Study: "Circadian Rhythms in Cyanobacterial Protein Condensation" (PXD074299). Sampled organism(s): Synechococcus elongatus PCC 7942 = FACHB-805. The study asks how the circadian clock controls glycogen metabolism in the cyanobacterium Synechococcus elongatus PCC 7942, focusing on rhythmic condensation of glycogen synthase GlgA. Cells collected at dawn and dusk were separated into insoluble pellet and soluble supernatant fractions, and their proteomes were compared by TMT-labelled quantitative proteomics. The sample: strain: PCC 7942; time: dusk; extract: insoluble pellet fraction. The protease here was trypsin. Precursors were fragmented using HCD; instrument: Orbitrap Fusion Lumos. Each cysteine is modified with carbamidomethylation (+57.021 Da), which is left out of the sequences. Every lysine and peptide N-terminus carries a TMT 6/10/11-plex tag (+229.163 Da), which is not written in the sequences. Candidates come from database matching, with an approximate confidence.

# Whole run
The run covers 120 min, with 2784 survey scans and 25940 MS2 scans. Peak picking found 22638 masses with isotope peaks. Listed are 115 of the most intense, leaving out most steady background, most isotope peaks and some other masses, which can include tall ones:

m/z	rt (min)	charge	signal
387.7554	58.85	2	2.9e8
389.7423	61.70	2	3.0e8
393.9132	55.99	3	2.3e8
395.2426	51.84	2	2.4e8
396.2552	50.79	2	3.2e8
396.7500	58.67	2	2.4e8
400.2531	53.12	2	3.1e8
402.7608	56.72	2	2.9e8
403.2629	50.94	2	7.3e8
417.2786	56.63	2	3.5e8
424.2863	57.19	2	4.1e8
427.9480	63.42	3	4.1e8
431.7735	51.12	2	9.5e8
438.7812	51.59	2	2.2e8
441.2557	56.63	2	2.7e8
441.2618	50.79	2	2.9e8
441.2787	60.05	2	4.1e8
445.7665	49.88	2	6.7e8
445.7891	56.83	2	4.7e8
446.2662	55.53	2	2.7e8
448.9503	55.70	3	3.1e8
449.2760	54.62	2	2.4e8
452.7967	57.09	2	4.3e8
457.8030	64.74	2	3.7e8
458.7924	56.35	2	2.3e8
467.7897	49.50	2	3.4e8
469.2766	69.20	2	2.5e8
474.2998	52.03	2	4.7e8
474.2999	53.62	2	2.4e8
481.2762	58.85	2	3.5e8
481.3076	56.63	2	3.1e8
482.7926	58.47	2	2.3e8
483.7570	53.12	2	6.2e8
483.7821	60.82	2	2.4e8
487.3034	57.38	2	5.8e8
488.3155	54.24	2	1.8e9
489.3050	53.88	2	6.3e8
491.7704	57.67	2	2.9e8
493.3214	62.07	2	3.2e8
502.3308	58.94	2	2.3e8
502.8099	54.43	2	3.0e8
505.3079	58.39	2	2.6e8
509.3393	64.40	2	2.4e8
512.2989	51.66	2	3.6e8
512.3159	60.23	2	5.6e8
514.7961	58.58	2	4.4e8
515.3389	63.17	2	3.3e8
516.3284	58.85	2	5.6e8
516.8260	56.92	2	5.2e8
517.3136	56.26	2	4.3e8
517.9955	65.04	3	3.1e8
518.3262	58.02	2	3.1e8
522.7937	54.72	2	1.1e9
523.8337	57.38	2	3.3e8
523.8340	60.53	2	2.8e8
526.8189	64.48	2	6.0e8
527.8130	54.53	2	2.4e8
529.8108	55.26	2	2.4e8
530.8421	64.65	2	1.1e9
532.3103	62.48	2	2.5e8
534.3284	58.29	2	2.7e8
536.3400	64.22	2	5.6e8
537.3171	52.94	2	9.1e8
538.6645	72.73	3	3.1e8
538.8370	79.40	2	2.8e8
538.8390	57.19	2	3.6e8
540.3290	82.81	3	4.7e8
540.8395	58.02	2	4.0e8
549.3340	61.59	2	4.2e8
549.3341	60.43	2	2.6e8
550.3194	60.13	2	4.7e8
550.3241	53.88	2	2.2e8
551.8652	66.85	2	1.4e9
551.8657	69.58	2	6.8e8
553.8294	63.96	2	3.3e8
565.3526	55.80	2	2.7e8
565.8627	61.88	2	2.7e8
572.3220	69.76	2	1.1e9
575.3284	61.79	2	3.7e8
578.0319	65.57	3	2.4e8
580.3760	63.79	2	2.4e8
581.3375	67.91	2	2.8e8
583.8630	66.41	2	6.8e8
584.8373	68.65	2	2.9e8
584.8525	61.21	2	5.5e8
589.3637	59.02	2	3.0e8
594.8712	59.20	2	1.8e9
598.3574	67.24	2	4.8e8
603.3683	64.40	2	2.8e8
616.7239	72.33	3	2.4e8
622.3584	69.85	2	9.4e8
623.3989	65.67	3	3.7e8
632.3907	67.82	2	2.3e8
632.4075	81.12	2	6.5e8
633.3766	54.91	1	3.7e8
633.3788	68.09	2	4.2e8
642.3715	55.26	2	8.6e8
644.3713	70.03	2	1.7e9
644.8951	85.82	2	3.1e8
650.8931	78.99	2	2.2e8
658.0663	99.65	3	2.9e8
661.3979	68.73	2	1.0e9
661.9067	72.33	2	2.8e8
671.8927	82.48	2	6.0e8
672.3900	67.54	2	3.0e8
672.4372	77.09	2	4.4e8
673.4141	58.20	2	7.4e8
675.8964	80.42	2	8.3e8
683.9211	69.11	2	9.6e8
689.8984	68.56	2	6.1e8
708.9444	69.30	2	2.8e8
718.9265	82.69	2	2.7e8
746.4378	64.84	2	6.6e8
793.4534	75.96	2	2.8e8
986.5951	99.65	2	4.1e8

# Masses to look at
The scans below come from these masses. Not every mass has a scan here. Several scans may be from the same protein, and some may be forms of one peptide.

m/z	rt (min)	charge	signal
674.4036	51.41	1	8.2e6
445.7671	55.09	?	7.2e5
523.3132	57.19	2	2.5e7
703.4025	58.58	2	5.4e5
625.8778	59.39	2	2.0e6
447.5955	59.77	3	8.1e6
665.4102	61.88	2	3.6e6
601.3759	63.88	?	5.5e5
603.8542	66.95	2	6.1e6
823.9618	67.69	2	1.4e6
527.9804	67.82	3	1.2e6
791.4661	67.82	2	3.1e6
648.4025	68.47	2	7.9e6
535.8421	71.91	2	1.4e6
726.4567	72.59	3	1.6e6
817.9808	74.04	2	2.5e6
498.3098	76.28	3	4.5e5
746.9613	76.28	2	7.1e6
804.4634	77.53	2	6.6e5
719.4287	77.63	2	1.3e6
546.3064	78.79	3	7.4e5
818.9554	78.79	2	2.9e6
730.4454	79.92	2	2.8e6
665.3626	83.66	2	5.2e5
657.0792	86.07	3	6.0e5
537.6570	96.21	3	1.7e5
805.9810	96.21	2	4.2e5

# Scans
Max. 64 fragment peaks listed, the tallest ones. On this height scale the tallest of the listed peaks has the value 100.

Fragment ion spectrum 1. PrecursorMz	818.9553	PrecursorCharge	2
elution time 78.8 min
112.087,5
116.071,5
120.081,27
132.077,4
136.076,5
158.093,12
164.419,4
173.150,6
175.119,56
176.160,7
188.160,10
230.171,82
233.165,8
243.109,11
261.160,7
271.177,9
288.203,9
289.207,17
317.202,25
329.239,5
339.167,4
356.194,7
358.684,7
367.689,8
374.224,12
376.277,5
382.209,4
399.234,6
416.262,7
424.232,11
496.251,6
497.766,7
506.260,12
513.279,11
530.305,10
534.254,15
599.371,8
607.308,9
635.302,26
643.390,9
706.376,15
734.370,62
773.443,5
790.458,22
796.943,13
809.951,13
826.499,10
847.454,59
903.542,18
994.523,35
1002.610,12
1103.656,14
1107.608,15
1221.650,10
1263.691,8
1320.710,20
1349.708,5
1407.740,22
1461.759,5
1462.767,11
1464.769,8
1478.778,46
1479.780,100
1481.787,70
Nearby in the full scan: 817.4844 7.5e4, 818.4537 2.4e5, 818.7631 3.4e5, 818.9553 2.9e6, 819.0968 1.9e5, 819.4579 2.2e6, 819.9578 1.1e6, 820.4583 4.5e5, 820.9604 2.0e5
Top hit: SGCTVIFLNQLR
ID confidence: almost certain, 99%
Peak annotations:
Imm-R-17	112.087
Imm-F	120.081
y1-17	158.093
y1	175.119
tag ion	230.171
internal IF-28	233.165
internal NQ	243.109
internal IF	261.160
y2-17	271.177
y2	288.203
a1	289.207
b1	317.202
internal LNQ	356.194
b2	374.224
y3-17	399.234
y3	416.262
a3	506.260
y4-17	513.279
y4	530.305
b3	534.254
a4	607.308
b4	635.302
y5	643.390
a5	706.376
b5	734.370
y6	790.458
p-18^2+	809.951
b6	847.454
y7	903.542
b7	994.523
y8	1002.610
y9	1103.656
b8	1107.608
b9	1221.650
y10	1263.691
y11	1320.710
b10	1349.708

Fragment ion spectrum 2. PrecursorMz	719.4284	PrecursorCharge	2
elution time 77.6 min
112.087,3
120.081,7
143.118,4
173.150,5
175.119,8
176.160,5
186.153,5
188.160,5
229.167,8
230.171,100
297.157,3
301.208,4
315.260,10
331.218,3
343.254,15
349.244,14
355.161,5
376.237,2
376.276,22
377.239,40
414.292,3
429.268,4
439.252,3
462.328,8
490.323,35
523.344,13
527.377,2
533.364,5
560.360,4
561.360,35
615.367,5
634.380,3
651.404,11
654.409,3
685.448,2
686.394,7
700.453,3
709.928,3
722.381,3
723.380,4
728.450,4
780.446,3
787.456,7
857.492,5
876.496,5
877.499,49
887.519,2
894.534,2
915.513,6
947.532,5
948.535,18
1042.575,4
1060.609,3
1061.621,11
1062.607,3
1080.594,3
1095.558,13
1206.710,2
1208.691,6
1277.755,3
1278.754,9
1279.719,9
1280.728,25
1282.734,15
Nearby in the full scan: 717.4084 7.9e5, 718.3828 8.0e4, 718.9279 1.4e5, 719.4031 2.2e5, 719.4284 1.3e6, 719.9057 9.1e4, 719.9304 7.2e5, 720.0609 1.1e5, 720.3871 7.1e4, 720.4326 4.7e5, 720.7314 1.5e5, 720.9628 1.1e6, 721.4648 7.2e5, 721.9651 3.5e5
Top hit: FLAPEQFK
ID confidence: almost certain, 99%
Peak annotations:
Imm-F	120.081
tag ion	230.171
a1	349.244
internal PEQ	355.161
y1	376.276
b1	377.239
y5^2+	439.252
a2	462.328
b2	490.323
y2	523.344
a3	533.364
b3	561.360
y3-17	634.380
y3	651.404
y4	780.446
b5	787.456
y5	877.499
a6	887.519
b6	915.513
y6	948.535
y7	1061.621
y7 13C	1062.607

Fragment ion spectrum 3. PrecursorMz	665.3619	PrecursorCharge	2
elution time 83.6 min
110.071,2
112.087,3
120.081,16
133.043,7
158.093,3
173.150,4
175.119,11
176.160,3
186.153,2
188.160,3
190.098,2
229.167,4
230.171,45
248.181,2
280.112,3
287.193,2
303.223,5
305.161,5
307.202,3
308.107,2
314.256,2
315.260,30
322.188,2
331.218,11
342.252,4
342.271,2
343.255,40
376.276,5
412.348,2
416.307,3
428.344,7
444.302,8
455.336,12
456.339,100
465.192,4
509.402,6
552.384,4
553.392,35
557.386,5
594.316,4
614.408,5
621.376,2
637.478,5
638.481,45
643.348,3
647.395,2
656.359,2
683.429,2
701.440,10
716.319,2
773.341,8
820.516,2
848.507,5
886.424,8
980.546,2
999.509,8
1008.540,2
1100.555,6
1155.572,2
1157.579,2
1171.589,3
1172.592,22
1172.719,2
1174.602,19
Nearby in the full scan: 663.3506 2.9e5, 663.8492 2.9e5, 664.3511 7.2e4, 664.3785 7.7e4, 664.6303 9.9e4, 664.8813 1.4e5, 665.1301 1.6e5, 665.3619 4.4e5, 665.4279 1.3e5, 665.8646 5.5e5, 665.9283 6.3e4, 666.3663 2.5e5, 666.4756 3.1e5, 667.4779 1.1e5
Top hit: TLLGSFCFR
ID confidence: almost certain, 99%
Peak annotations:
Imm-R-17	112.087
Imm-F	120.081
Imm-C(cam)	133.043
y1-17	158.093
y1	175.119
tag ion	230.171
a1	303.223
y2-17	305.161
y2	322.188
b1	331.218
a2	416.307
b2	444.302
y3-17	465.192
b3	557.386
b4	614.408
p-18^2+	656.359
b5-18	683.429
b5	701.440
y5	716.319
y6	773.341
a6	820.516
b6	848.507
y7	886.424
a7	980.546
y8	999.509
b7	1008.540

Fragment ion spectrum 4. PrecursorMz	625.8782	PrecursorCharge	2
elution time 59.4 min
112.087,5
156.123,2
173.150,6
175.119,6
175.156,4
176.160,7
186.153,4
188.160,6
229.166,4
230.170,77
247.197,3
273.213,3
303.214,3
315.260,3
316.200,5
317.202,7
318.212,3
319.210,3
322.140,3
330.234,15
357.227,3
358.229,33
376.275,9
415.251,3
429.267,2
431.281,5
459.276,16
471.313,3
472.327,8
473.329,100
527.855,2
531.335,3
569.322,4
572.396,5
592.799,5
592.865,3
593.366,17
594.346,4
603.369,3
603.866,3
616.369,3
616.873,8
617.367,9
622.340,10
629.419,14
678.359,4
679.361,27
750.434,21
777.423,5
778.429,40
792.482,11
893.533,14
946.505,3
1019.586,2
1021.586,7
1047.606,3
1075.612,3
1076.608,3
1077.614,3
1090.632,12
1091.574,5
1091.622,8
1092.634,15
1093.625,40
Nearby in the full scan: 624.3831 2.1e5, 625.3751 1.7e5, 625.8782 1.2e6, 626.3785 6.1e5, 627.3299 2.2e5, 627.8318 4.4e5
Top hit: QTYGVPK
ID confidence: almost certain, 99%
Peak annotations:
tag ion	230.170
internal TYG	322.140
a1	330.234
b1	358.229
y1	376.275
a2	431.281
b2	459.276
y2	473.329
y3	572.396
a3	594.346
p-18^2+	616.873
p-17^2+	617.367
b3	622.340
y4	629.419
b4	679.361
a5	750.434
b5	778.429
y5	792.482
y6	893.533

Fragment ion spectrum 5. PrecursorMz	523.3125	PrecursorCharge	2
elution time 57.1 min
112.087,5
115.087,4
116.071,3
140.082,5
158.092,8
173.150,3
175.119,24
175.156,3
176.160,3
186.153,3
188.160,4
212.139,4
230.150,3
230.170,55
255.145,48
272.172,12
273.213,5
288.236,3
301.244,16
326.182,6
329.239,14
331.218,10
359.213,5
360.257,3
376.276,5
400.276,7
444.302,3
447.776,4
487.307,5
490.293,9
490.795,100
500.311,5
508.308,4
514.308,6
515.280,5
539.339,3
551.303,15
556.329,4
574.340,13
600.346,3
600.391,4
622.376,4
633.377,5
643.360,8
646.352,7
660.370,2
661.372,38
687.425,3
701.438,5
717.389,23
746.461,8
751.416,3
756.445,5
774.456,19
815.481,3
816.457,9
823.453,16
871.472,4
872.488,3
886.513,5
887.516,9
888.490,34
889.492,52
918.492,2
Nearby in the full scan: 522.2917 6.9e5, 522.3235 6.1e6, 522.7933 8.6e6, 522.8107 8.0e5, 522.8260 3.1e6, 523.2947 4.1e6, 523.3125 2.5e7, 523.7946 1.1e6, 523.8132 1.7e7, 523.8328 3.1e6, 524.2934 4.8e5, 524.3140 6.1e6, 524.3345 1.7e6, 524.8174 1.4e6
Top hit: VASSSLPR
ID confidence: almost certain, 99%
Peak annotations:
Imm-R-17	112.087
y1-17	158.092
y1	175.119
tag ion	230.170
y2-17	255.145
y2	272.172
a1	301.244
b1	329.239
b2	400.276
b3	487.307
p-18^2+	514.308
b4-18	556.329
b4	574.340
a5	633.377
b5-18	643.360
y6	646.352
b5	661.372
y7	717.389
a6	746.461
b6-18	756.445
b6	774.456

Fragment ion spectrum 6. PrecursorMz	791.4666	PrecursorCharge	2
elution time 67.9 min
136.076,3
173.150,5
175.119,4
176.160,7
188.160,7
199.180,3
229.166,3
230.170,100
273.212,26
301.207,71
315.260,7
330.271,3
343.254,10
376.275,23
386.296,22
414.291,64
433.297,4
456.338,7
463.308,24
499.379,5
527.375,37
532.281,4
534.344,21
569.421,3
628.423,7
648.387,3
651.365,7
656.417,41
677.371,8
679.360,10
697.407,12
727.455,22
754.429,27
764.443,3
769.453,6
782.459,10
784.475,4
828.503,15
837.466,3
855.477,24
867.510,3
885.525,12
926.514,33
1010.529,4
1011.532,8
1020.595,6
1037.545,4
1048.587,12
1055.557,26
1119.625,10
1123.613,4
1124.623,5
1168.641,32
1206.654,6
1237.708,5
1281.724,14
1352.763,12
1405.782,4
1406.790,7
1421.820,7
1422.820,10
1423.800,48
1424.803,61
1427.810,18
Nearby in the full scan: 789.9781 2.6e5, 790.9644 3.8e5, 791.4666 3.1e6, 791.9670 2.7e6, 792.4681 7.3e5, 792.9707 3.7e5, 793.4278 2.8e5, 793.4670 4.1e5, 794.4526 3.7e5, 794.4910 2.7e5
Top hit: AIIEATGYASK
ID confidence: almost certain, 99%
Peak annotations:
Imm-Y	136.076
tag ion	230.170
a1	273.212
b1	301.207
y1	376.275
a2	386.296
b2	414.291
y2	463.308
a3	499.379
b3	527.375
y3	534.344
a4	628.423
b4	656.417
y4	697.407
b5	727.455
y5	754.429
p-18^2+	782.459
b6	828.503
y6-18	837.466
y6	855.477
b7-18	867.510
b7	885.525
y7	926.514
a8	1020.595
y8-18	1037.545
b8	1048.587
y8	1055.557
b9	1119.625
y9	1168.641
b10	1206.654
y10	1281.724
Looks chimeric with: LLISSTSSGAGK/2 at m/z 789.98, with y2 433.297, b2 456.338, b3 569.421, y5 648.387, y9 1010.529, y10 1123.613

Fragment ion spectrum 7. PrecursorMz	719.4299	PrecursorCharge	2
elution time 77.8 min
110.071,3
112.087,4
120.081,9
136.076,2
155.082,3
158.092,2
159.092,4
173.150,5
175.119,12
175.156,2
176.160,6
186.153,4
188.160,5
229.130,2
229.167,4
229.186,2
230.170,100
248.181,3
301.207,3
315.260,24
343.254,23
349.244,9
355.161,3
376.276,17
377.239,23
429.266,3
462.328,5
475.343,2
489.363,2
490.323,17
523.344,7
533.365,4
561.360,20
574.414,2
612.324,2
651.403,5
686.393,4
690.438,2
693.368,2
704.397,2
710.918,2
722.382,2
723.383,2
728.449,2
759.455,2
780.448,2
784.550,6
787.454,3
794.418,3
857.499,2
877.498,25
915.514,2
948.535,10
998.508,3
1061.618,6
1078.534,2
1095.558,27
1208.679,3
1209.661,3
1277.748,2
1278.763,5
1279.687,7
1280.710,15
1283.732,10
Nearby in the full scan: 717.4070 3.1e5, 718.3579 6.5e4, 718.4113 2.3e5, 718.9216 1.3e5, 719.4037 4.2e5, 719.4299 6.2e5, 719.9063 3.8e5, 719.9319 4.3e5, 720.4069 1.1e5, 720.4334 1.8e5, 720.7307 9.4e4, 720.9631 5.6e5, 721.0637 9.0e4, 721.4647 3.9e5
The same precursor as scan 2 and at about the same time. Recurring here: that scan's b6, y1, y2, y3, y4, y5, y6 and y7.
Top hit: FLAPEQFK
ID confidence: almost certain, 99%
Peak annotations:
Imm-F	120.081
tag ion	230.170
a1	349.244
internal PEQ	355.161
y1	376.276
b1	377.239
a2	462.328
b2	490.323
y2	523.344
a3	533.365
b3	561.360
y3	651.403
p-17^2+	710.918
a5	759.455
y4	780.448
b5	787.454
y5	877.498
b6	915.514
y6	948.535
y7	1061.618

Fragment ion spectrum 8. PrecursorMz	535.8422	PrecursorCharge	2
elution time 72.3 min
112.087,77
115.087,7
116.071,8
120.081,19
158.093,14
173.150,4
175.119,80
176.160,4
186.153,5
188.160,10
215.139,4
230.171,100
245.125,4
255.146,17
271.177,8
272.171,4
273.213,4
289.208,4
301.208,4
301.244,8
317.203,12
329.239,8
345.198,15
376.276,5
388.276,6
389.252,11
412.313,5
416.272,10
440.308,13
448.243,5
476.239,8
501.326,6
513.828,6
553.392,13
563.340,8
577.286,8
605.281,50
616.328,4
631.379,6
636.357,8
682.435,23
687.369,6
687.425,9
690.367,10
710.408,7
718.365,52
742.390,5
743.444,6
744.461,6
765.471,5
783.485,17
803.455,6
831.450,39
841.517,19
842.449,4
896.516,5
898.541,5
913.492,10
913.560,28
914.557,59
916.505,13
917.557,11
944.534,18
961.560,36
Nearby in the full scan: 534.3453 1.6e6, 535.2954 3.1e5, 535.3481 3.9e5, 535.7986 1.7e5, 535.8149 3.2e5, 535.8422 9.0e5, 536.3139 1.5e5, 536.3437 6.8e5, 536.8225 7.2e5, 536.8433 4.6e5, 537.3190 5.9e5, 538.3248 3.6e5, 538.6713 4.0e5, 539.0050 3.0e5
Top hit: PILETLR
ID confidence: almost certain, 99%
Peak annotations:
Imm-R-17	112.087
y1-17	158.093
y1	175.119
tag ion	230.171
y2-17	271.177
y3	389.252
a2	412.313
b2	440.308
b3	553.392
y5	631.379
b4	682.435
y6	744.461
b5-18	765.471
b5	783.485

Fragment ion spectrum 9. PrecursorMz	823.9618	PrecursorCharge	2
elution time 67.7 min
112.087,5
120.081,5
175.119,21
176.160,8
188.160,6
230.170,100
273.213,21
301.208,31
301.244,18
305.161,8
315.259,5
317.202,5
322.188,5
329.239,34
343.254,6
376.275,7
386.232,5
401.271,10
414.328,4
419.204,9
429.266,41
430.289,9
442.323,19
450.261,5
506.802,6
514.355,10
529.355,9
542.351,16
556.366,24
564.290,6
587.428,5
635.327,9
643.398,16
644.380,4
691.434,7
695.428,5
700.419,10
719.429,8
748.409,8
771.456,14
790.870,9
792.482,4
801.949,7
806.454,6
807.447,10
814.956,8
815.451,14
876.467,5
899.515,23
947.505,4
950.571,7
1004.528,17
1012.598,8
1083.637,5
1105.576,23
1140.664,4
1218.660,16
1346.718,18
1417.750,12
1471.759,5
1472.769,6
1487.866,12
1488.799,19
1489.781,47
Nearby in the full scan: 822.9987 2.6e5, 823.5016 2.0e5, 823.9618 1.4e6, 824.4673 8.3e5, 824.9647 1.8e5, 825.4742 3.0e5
Top hit: AQLTGAQLAGANFR
ID confidence: almost certain, 99%
Peak annotations:
Imm-R-17	112.087
Imm-F	120.081
y1	175.119
tag ion	230.170
a1	273.213
b1	301.208
y2-17	305.161
y2	322.188
a2	401.271
y3-17	419.204
b2	429.266
a3	514.355
b3	542.351
y5	564.290
y6	635.327
b4	643.398
b5	700.419
y7	748.409
b6	771.456
p-18^2+	814.956
p-17^2+	815.451
y8	876.467
b7	899.515
y9	947.505
y10	1004.528
b8	1012.598
b9	1083.637
y11	1105.576
b10	1140.664
y12	1218.660
y13	1346.718

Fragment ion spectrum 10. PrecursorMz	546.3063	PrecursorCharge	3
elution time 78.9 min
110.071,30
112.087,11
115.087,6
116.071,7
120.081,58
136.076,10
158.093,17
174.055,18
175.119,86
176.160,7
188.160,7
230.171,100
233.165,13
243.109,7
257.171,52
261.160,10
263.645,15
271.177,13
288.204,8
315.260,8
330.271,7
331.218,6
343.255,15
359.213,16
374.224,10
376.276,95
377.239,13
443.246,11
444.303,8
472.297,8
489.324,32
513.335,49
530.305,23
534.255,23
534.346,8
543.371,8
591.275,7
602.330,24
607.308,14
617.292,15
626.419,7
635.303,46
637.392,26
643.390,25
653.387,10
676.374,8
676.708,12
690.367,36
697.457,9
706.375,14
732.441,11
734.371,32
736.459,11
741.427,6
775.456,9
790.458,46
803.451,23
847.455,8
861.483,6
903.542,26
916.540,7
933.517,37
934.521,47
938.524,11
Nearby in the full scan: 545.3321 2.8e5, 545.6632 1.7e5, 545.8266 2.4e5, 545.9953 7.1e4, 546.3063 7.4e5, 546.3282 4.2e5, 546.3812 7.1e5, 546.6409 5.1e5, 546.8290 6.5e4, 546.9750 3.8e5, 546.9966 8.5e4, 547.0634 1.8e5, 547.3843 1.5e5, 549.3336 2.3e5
The same neutral mass as scan 1, at another charge and at about the same time. The peaks in common include that scan's b5, b6, y1, y2, y4, y5, y6 and y7.
Top hit: SGCTVIFLNQLR
ID confidence: almost certain, 99%
Peak annotations:
Imm-R-17	112.087
Imm-F	120.081
y1-17	158.093
y1	175.119
tag ion	230.171
y2-17	271.177
y2	288.204
b2	374.224
y4	530.305
b3	534.255
a4	607.308
b4-18	617.292
b4	635.303
y5	643.390
a5	706.375
b5	734.371
y6	790.458
b6	847.455
y7	903.542

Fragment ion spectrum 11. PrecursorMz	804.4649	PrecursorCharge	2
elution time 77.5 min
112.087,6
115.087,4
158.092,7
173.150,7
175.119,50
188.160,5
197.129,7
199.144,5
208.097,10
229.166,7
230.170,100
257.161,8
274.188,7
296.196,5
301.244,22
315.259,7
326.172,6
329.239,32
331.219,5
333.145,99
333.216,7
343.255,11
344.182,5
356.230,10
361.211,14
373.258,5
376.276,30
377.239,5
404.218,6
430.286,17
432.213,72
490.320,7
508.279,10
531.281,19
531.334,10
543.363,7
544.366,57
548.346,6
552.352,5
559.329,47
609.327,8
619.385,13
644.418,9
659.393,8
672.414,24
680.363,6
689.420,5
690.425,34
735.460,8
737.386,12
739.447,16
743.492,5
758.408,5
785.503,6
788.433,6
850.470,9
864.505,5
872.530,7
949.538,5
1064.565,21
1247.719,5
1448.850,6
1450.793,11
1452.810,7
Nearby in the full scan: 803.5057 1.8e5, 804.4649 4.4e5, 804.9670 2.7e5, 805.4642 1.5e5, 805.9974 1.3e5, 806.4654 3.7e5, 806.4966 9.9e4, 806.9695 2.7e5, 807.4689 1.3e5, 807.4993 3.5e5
Top hit: MFTAGIVDPAK
ID confidence: almost certain, 99%
Peak annotations:
tag ion	230.170
a1	333.216
b1	361.211
y1	376.276
y2-17	430.286
b2	508.279
y3	544.366
b3	609.327
y4	659.393
b4	680.363
b5	737.386
b6	850.470
b7	949.538
b8	1064.565
y10	1247.719

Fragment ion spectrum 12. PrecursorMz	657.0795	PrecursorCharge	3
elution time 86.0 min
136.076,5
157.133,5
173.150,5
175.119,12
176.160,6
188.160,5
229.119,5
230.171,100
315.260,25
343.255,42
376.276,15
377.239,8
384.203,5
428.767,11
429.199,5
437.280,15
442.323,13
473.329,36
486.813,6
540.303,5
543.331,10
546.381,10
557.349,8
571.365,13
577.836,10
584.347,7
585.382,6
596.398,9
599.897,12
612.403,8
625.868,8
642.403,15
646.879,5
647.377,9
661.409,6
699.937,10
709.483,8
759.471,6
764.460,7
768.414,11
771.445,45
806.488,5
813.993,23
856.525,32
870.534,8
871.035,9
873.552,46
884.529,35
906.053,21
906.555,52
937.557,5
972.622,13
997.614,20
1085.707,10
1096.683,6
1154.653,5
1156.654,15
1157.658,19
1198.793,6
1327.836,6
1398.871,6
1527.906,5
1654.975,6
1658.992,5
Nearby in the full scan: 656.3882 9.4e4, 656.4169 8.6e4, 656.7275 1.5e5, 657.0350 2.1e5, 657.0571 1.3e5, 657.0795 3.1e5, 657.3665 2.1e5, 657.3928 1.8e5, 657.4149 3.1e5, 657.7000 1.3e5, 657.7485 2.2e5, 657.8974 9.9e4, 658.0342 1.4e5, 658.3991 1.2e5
Top hit: IVEAELLVPFRPK
ID confidence: almost certain, 99%
Peak annotations:
internal VE	229.119
tag ion	230.171
a1	315.260
b1	343.255
y1	376.276
y5-17^2+	428.767
internal VEAE	429.199
y5^2+	437.280
b2	442.323
y2	473.329
y6^2+	486.813
b3	571.365
y8^2+	599.897
y3-17	612.403
b4	642.403
y10^2+	699.937
y4-17	759.471
y11^2+	764.460
b5	771.445
y12^2+	813.993
y5-17	856.525
y5	873.552
b6	884.529
y6	972.622
b7	997.614
y7	1085.707
b8	1096.683
y8	1198.793
y9	1327.836
y10	1398.871
y11	1527.906

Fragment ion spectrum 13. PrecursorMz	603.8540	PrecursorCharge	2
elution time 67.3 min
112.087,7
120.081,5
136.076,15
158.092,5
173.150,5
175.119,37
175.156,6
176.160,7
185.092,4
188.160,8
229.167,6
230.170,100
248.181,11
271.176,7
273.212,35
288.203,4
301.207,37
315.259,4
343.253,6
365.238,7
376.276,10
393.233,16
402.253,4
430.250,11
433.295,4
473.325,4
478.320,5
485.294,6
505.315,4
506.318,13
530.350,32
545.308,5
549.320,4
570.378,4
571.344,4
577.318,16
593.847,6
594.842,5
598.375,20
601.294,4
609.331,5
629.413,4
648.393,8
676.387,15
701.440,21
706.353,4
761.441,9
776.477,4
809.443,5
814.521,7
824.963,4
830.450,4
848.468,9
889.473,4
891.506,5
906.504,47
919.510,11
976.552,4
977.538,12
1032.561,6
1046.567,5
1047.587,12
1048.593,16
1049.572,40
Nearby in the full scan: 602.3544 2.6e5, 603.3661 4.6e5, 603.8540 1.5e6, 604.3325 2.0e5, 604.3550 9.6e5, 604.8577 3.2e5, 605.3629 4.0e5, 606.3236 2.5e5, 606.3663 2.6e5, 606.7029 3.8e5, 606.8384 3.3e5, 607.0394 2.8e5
Top hit: APSIYSAIR
ID confidence: almost certain, 99%
Peak annotations:
Imm-R-17	112.087
Imm-Y	136.076
y1-17	158.092
y1	175.119
tag ion	230.170
y2-17	271.176
a1	273.212
y2	288.203
b1	301.207
b3	485.294
a4	570.378
p-18^2+	594.842
b4	598.375
y5	609.331
b5	761.441
y7	809.443
b6-18	830.450
b6	848.468
y8-17	889.473
a7	891.506
y8	906.504
b7	919.510

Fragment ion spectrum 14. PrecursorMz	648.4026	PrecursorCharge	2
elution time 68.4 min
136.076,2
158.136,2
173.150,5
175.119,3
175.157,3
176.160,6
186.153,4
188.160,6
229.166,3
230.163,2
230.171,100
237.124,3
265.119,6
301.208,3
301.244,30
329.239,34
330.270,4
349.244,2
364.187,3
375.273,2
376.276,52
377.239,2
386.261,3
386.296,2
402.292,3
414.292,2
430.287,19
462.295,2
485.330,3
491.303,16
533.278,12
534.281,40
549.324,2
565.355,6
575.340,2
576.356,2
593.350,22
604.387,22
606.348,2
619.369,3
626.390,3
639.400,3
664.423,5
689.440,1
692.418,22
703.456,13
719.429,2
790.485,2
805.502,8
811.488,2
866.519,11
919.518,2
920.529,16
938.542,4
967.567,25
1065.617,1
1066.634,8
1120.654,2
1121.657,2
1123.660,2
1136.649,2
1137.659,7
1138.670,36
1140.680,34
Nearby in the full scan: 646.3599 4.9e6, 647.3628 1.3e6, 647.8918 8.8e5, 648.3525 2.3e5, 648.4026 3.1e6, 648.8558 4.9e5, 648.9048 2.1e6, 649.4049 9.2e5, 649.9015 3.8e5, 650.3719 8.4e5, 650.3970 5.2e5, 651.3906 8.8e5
Top hit: VTYVIDK
ID confidence: almost certain, 99%
Peak annotations:
Imm-Y	136.076
tag ion	230.171
internal TY-28	237.124
internal TY	265.119
a1	301.244
b1	329.239
internal TYV	364.187
y1	376.276
a2	402.292
b2	430.287
y2	491.303
a3	565.355
b3-18	575.340
b3	593.350
y3	604.387
p-18^2+	639.400
a4	664.423
b4	692.418
y4	703.456
b5	805.502
y5	866.519
b6	920.529
y6	967.567
Looks chimeric with: FQTLAEK/2 at m/z 647.89, with y3 576.356, b3 606.348, y4 689.440, b4 719.429, y5 790.485, b6 919.518

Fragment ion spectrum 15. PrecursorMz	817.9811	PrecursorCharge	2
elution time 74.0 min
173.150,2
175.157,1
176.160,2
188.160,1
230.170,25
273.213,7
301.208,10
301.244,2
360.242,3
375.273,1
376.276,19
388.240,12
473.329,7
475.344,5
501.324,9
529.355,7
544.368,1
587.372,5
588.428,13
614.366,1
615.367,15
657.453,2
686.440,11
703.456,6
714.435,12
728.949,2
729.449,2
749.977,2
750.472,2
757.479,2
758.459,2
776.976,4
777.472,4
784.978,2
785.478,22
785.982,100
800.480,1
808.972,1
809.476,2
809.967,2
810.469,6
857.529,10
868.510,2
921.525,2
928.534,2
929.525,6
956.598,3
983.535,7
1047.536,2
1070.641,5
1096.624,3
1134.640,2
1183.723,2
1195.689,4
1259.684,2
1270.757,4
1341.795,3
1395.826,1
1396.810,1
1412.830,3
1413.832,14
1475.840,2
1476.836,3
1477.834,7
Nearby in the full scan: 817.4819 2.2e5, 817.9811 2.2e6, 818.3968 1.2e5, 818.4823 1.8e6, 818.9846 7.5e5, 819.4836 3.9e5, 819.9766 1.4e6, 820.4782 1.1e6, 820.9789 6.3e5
Top hit: ASINVAM[Oxidation]DLVK
ID confidence: almost certain, 99%
Peak annotations:
tag ion	230.170
a1	273.213
b1	301.208
a2	360.242
y1	376.276
b2	388.240
a3	473.329
y2	475.344
b3	501.324
a4	587.372
y3	588.428
b4	615.367
a5	686.440
y4	703.456
b5	714.435
a6	757.479
b6	785.478
p-64^2+	785.982
p-18^2+	808.972
p-17^2+	809.476
p-17^2+ 13C	809.967
y6-64	857.529
b7-64	868.510
y6	921.525
y7-64	956.598
b8-64	983.535
b8	1047.536
y8-64	1070.641
b9-64	1096.624
y8	1134.640
y9-64	1183.723
b10-64	1195.689
b10	1259.684
y10-64	1270.757

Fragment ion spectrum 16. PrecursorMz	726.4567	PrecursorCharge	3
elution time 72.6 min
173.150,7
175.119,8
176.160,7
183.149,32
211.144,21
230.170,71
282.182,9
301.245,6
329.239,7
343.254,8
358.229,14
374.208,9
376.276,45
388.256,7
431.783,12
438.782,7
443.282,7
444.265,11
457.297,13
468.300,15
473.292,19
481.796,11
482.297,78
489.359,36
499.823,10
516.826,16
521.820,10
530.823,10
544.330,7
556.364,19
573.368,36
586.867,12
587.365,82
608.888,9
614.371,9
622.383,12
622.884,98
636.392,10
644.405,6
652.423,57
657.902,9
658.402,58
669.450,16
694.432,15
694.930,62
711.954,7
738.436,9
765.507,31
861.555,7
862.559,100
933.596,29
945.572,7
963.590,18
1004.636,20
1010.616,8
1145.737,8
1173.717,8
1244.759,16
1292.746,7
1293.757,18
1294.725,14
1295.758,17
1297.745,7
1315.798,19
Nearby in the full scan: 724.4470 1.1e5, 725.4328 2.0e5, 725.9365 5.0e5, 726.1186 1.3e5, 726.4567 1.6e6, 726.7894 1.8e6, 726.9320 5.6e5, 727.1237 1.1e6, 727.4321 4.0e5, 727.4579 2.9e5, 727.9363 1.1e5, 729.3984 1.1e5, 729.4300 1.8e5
Top hit: KTSTSPIAAPLYLK
ID confidence: almost certain, 99%
Peak annotations:
internal PI-28	183.149
internal PI	211.144
tag ion	230.170
internal PIA	282.182
internal PLY	374.208
y1	376.276
b3^2+	388.256
y5^2+	431.783
b4^2+	438.782
b5-18^2+	473.292
b5^2+	482.297
y2	489.359
b6-18^2+	521.820
b6^2+	530.823
b7^2+	587.365
b8-17^2+	614.371
b8^2+	622.884
y3	652.423
b9^2+	658.402
y4	765.507
y5	862.559
y6	933.596
b5-18	945.572
b5	963.590
y7	1004.636
a7	1145.737
b7	1173.717
b8	1244.759
b9	1315.798

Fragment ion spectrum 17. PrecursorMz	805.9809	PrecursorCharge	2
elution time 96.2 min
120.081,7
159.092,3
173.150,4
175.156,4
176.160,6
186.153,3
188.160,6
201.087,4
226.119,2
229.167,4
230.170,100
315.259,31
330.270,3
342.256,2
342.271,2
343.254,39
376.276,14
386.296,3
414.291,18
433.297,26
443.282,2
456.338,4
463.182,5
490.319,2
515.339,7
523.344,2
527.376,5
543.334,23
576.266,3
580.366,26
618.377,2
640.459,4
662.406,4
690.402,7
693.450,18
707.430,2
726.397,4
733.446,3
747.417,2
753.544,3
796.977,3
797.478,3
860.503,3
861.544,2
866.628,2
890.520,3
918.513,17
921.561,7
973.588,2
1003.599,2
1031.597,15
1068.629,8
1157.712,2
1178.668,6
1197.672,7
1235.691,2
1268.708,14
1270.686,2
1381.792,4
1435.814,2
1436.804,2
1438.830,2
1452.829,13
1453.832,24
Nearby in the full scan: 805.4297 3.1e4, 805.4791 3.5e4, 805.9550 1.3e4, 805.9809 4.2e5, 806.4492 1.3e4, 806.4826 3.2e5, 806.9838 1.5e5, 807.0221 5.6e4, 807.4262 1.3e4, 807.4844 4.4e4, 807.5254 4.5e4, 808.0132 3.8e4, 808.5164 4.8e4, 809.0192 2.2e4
Top hit: IAEFDILFGK
ID confidence: almost certain, 99%
Peak annotations:
Imm-F	120.081
internal AE	201.087
tag ion	230.170
a1	315.259
b1	343.254
y1	376.276
a2	386.296
b2	414.291
y2	433.297
internal AEFD	463.182
a3	515.339
b3	543.334
y3	580.366
a4	662.406
b4	690.402
y4	693.450
p-18^2+	796.977
p-18^2+ 13C	797.478
a6	890.520
b6	918.513
y6	921.561
a7	1003.599
b7	1031.597
y7	1068.629
b8	1178.668
y8	1197.672
b9	1235.691
y9	1268.708

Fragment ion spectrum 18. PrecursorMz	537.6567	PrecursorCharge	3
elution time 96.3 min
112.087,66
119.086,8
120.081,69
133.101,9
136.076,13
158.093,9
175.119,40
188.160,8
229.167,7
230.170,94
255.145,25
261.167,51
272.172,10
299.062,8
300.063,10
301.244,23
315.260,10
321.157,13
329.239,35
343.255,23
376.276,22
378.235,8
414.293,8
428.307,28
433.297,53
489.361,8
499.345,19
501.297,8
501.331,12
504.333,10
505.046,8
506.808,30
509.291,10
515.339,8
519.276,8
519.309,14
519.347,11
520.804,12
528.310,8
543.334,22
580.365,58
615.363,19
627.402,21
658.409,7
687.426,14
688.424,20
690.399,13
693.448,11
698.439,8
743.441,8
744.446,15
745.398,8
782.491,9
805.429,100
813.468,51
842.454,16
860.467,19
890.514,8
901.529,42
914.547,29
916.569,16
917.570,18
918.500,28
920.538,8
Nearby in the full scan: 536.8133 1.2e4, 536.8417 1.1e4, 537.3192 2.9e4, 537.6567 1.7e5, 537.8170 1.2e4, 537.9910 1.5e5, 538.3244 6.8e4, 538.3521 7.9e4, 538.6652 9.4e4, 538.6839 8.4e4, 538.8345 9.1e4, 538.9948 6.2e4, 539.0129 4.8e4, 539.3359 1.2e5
Same neutral mass as scan 17, in a different charge state and at about the same time. Recurring here: scan 17's b1, b2, b3, b4, y1, y2, y3 and y4.
Top hit: IAEFDILFGK
ID confidence: almost certain, 99%
Peak annotations:
Imm-F	120.081
tag ion	230.170
a1	315.260
b1	343.255
y1	376.276
b2	414.293
y2	433.297
a3	515.339
b3	543.334
y3	580.365
b4	690.399
y4	693.448
b5	805.429

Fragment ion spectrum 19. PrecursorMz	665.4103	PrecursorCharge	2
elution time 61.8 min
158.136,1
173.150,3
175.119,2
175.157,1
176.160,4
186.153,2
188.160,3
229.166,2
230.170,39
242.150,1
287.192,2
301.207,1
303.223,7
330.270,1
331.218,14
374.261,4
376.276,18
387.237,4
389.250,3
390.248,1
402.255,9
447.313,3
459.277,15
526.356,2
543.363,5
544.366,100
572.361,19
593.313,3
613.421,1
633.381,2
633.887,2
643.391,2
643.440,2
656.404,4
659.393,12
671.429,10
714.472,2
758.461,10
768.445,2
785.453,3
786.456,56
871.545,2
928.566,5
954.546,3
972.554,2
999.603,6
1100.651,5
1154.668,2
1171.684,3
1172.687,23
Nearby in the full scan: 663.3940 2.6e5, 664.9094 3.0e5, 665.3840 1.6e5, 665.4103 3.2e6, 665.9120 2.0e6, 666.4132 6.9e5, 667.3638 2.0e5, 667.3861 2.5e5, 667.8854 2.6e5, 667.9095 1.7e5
Compared with scan 11, the neutral mass is about 278.11 Da lighter. Shared peaks include scan 11's y1, y3 and y4. Shifted by that mass: that scan's b3 to 331.218 (b1 here), b4 to 402.255 (b2 here), b5 to 459.277 (b3 here), b6 to 572.361 (b4 here), b7 to 671.429 (b5 here).
Top hit: TAGIVDPAK
ID confidence: almost certain, 99%
Peak annotations:
tag ion	230.170
internal AGI	242.150
a1	303.223
b1	331.218
a2	374.261
y1	376.276
b2	402.255
y2	447.313
b3	459.277
y3-18	526.356
y3	544.366
b4	572.361
a5	643.440
p-18^2+	656.404
y4	659.393
b5	671.429
y5	758.461
b6-18	768.445
b6	786.456
y6	871.545
y7	928.566
b8	954.546
y8	999.603

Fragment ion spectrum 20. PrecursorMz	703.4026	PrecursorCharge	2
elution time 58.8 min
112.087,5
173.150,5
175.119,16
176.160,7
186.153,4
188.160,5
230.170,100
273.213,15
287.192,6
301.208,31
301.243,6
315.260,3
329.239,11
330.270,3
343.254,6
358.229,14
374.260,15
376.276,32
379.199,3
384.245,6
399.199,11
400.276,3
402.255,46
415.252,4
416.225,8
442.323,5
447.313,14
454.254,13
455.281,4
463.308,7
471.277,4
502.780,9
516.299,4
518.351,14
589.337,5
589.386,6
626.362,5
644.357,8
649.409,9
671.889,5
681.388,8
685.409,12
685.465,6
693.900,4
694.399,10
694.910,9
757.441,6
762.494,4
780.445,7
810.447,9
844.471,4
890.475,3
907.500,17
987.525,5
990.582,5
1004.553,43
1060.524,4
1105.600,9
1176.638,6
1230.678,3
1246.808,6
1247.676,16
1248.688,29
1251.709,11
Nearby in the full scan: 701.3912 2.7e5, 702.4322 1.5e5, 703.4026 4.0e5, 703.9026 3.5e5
Top hit: ATPPPSPLPSGR
ID confidence: almost certain, 99%
Peak annotations:
Imm-R-17	112.087
y1	175.119
tag ion	230.170
a1	273.213
b1	301.208
a2	374.260
internal PPPS	379.199
b2-18	384.245
y4-17	399.199
b2	402.255
y4	416.225
y9^2+	454.254
y10^2+	502.780
internal PPPSPL	589.337
y6	626.362
p-18^2+	694.399
p-18^2+ 13C	694.910
b6	780.445
y8	810.447
y9-17	890.475
y9	907.500
y10-17	987.525
b8	990.582
y10	1004.553
y11	1105.600

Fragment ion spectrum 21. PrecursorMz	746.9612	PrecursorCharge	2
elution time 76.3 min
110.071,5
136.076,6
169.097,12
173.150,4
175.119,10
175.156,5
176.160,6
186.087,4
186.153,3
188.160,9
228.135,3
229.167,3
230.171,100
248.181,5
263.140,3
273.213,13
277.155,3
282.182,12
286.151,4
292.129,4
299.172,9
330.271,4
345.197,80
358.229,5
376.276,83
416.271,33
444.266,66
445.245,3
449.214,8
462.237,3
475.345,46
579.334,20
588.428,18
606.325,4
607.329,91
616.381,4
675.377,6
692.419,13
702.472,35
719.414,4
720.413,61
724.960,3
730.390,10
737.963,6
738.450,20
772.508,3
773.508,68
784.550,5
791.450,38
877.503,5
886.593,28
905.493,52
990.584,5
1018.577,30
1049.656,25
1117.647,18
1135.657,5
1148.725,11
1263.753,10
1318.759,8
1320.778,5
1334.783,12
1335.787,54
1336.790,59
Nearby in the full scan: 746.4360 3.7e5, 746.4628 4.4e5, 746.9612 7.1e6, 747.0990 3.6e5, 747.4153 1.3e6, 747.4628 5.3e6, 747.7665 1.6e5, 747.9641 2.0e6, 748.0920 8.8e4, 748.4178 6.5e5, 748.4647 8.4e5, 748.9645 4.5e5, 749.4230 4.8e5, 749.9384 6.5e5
Top hit: DVYIANIVK
ID confidence: almost certain, 99%
Peak annotations:
Imm-Y	136.076
internal AN	186.087
internal NI	228.135
tag ion	230.171
internal VY	263.140
internal YI	277.155
internal IAN	299.172
b1	345.197
y1	376.276
a2	416.271
b2	444.266
internal YIAN	462.237
y2	475.345
a3	579.334
y3	588.428
b3	607.329
a4	692.419
y4	702.472
b4	720.413
p-18^2+	737.963
p-17^2+	738.450
y5	773.508
b5	791.450
a6	877.503
y6	886.593
b6	905.493
a7	990.584
b7	1018.577
y7	1049.656
b8	1117.647
y8	1148.725

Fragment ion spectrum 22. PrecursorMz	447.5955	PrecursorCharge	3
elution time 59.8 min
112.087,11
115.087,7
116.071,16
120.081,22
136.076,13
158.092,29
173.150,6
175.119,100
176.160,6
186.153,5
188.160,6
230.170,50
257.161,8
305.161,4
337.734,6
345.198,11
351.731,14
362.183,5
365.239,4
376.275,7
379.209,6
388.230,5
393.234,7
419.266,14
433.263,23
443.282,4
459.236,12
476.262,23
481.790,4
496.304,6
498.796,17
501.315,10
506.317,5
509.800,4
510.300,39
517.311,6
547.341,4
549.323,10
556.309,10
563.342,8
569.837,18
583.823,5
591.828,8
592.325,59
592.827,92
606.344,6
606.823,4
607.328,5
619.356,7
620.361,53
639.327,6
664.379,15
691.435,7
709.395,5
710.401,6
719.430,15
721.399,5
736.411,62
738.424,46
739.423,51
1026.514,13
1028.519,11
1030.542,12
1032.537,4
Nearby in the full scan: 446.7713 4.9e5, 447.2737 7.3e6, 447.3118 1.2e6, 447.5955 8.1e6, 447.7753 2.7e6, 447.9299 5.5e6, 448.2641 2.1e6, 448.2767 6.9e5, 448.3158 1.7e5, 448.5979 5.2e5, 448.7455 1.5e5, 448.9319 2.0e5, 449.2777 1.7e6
Top hit: DKYPGFR
ID confidence: almost certain, 99%
Peak annotations:
Imm-R-17	112.087
Imm-F	120.081
Imm-Y	136.076
y1-17	158.092
y1	175.119
tag ion	230.170
y2-17	305.161
b1	345.198
b2^2+	351.731
y3-17	362.183
y3	379.209
b3^2+	433.263
y4-17	459.236
y4	476.262
b4^2+	481.790
y6^2+	498.796
b5^2+	510.300
y5	639.327

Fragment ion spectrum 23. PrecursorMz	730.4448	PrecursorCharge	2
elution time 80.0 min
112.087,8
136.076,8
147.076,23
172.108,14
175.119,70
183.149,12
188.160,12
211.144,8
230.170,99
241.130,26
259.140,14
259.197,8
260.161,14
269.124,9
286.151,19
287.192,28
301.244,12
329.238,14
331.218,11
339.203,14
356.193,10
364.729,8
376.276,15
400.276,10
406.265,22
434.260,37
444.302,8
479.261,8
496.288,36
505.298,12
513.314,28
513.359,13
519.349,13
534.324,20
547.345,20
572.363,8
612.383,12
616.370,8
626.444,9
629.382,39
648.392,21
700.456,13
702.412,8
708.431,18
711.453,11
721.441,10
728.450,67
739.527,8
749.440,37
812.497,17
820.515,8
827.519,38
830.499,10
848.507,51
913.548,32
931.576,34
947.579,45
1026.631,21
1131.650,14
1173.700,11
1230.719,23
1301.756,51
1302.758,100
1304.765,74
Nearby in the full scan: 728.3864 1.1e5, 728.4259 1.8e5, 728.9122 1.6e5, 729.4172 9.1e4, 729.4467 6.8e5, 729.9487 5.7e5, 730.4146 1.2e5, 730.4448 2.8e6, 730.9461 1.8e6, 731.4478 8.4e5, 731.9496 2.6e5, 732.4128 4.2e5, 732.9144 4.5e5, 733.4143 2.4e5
Top hit: GFLTTVVPLQR
ID confidence: almost certain, 99%
Peak annotations:
Imm-R-17	112.087
y1	175.119
tag ion	230.170
a1	259.197
y2-17	286.151
b1	287.192
internal PLQ	339.203
a2	406.265
b2	434.260
y4-17	496.288
y4	513.314
a3	519.349
b3	547.345
y5	612.383
b4	648.392
y6	711.453
p-18^2+	721.441
b5	749.440
y7	812.497
a6	820.515
b6-18	830.499
b6	848.507
y8	913.548
b7	947.579
y9	1026.631
y10	1173.700

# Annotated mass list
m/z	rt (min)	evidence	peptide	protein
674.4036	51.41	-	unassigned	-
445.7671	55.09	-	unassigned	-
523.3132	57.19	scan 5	VASSSLPR	hemE
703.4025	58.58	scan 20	ATPPPSPLPSGR	Uncharacterized protein (Q31LN7)
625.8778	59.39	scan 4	QTYGVPK	thioredoxin-dependent peroxiredoxin (Q31LU7)
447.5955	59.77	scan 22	DKYPGFR	hemE
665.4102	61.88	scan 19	TAGIVDPAK	groEL
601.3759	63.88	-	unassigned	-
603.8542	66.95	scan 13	APSIYSAIR	plsX
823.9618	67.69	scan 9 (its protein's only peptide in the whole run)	AQLTGAQLAGANFR	Pentapeptide repeat (Q31RN7) (rests on one peptide)
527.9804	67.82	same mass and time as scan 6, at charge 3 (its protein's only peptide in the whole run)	AIIEATGYASK	ABC-type nitrate/sulfonate/bicarbonate transport systems periplasmic components-like (Q31LD2) (rests on one peptide)
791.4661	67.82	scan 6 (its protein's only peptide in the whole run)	AIIEATGYASK	ABC-type nitrate/sulfonate/bicarbonate transport systems periplasmic components-like (Q31LD2) (rests on one peptide)
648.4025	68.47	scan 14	VTYVIDK	thioredoxin-dependent peroxiredoxin (Q31LU7)
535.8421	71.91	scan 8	PILETLR	hemE
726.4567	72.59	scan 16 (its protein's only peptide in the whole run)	KTSTSPIAAPLYLK	minC (rests on one peptide)
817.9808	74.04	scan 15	ASINVAM[Oxidation]DLVK	plsX
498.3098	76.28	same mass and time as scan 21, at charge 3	DVYIANIVK	Type-4 uracil-DNA glycosylase (Q31K46)
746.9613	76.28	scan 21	DVYIANIVK	Type-4 uracil-DNA glycosylase (Q31K46)
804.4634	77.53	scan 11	MFTAGIVDPAK	groEL
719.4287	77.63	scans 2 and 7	FLAPEQFK	C-terminal processing peptidase-2. Serine peptidase. MEROPS family S41A (Q31QX1)
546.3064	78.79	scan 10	SGCTVIFLNQLR	recA
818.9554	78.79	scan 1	SGCTVIFLNQLR	recA
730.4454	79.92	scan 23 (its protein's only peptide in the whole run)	GFLTTVVPLQR	Lipase (Q31M50) (rests on one peptide)
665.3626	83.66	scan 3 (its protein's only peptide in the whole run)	TLLGSFCFR	ATPase (Q31PP8) (rests on one peptide)
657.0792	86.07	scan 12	IVEAELLVPFRPK	Uncharacterized protein (Q31LN7)
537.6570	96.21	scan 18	IAEFDILFGK	recA
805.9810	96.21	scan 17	IAEFDILFGK	recA

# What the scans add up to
- Scans 1, 10, 17 and 18: 2 peptides of Protein RecA (recA, Q31RD9). These scans cover residues 190-201 and 262-271 of its 356 residues.
- Scans 4 and 14: 2 peptides of thioredoxin-dependent peroxiredoxin (Synpcc7942_1942, Q31LU7). These scans cover residues 101-107 and 116-122 of its 150 residues.
- Scans 5, 8 and 22: 3 peptides of Uroporphyrinogen decarboxylase (hemE, P16891). These scans cover residues 2-9, 42-48 and 127-133 of its 354 residues.
- Scans 11 and 19: 2 peptides of Chaperonin GroEL (groEL, P22879). These scans cover residues 488-498 of its 544 residues.
- Scans 12 and 20: 2 peptides of Uncharacterized protein (Synpcc7942_2002, Q31LN7). These scans cover residues 2-13 and 209-221 of its 236 residues.
- Scans 13 and 15: 2 peptides of Phosphate acyltransferase (plsX, Q31N85). These scans cover residues 81-91 and 304-312 of its 346 residues.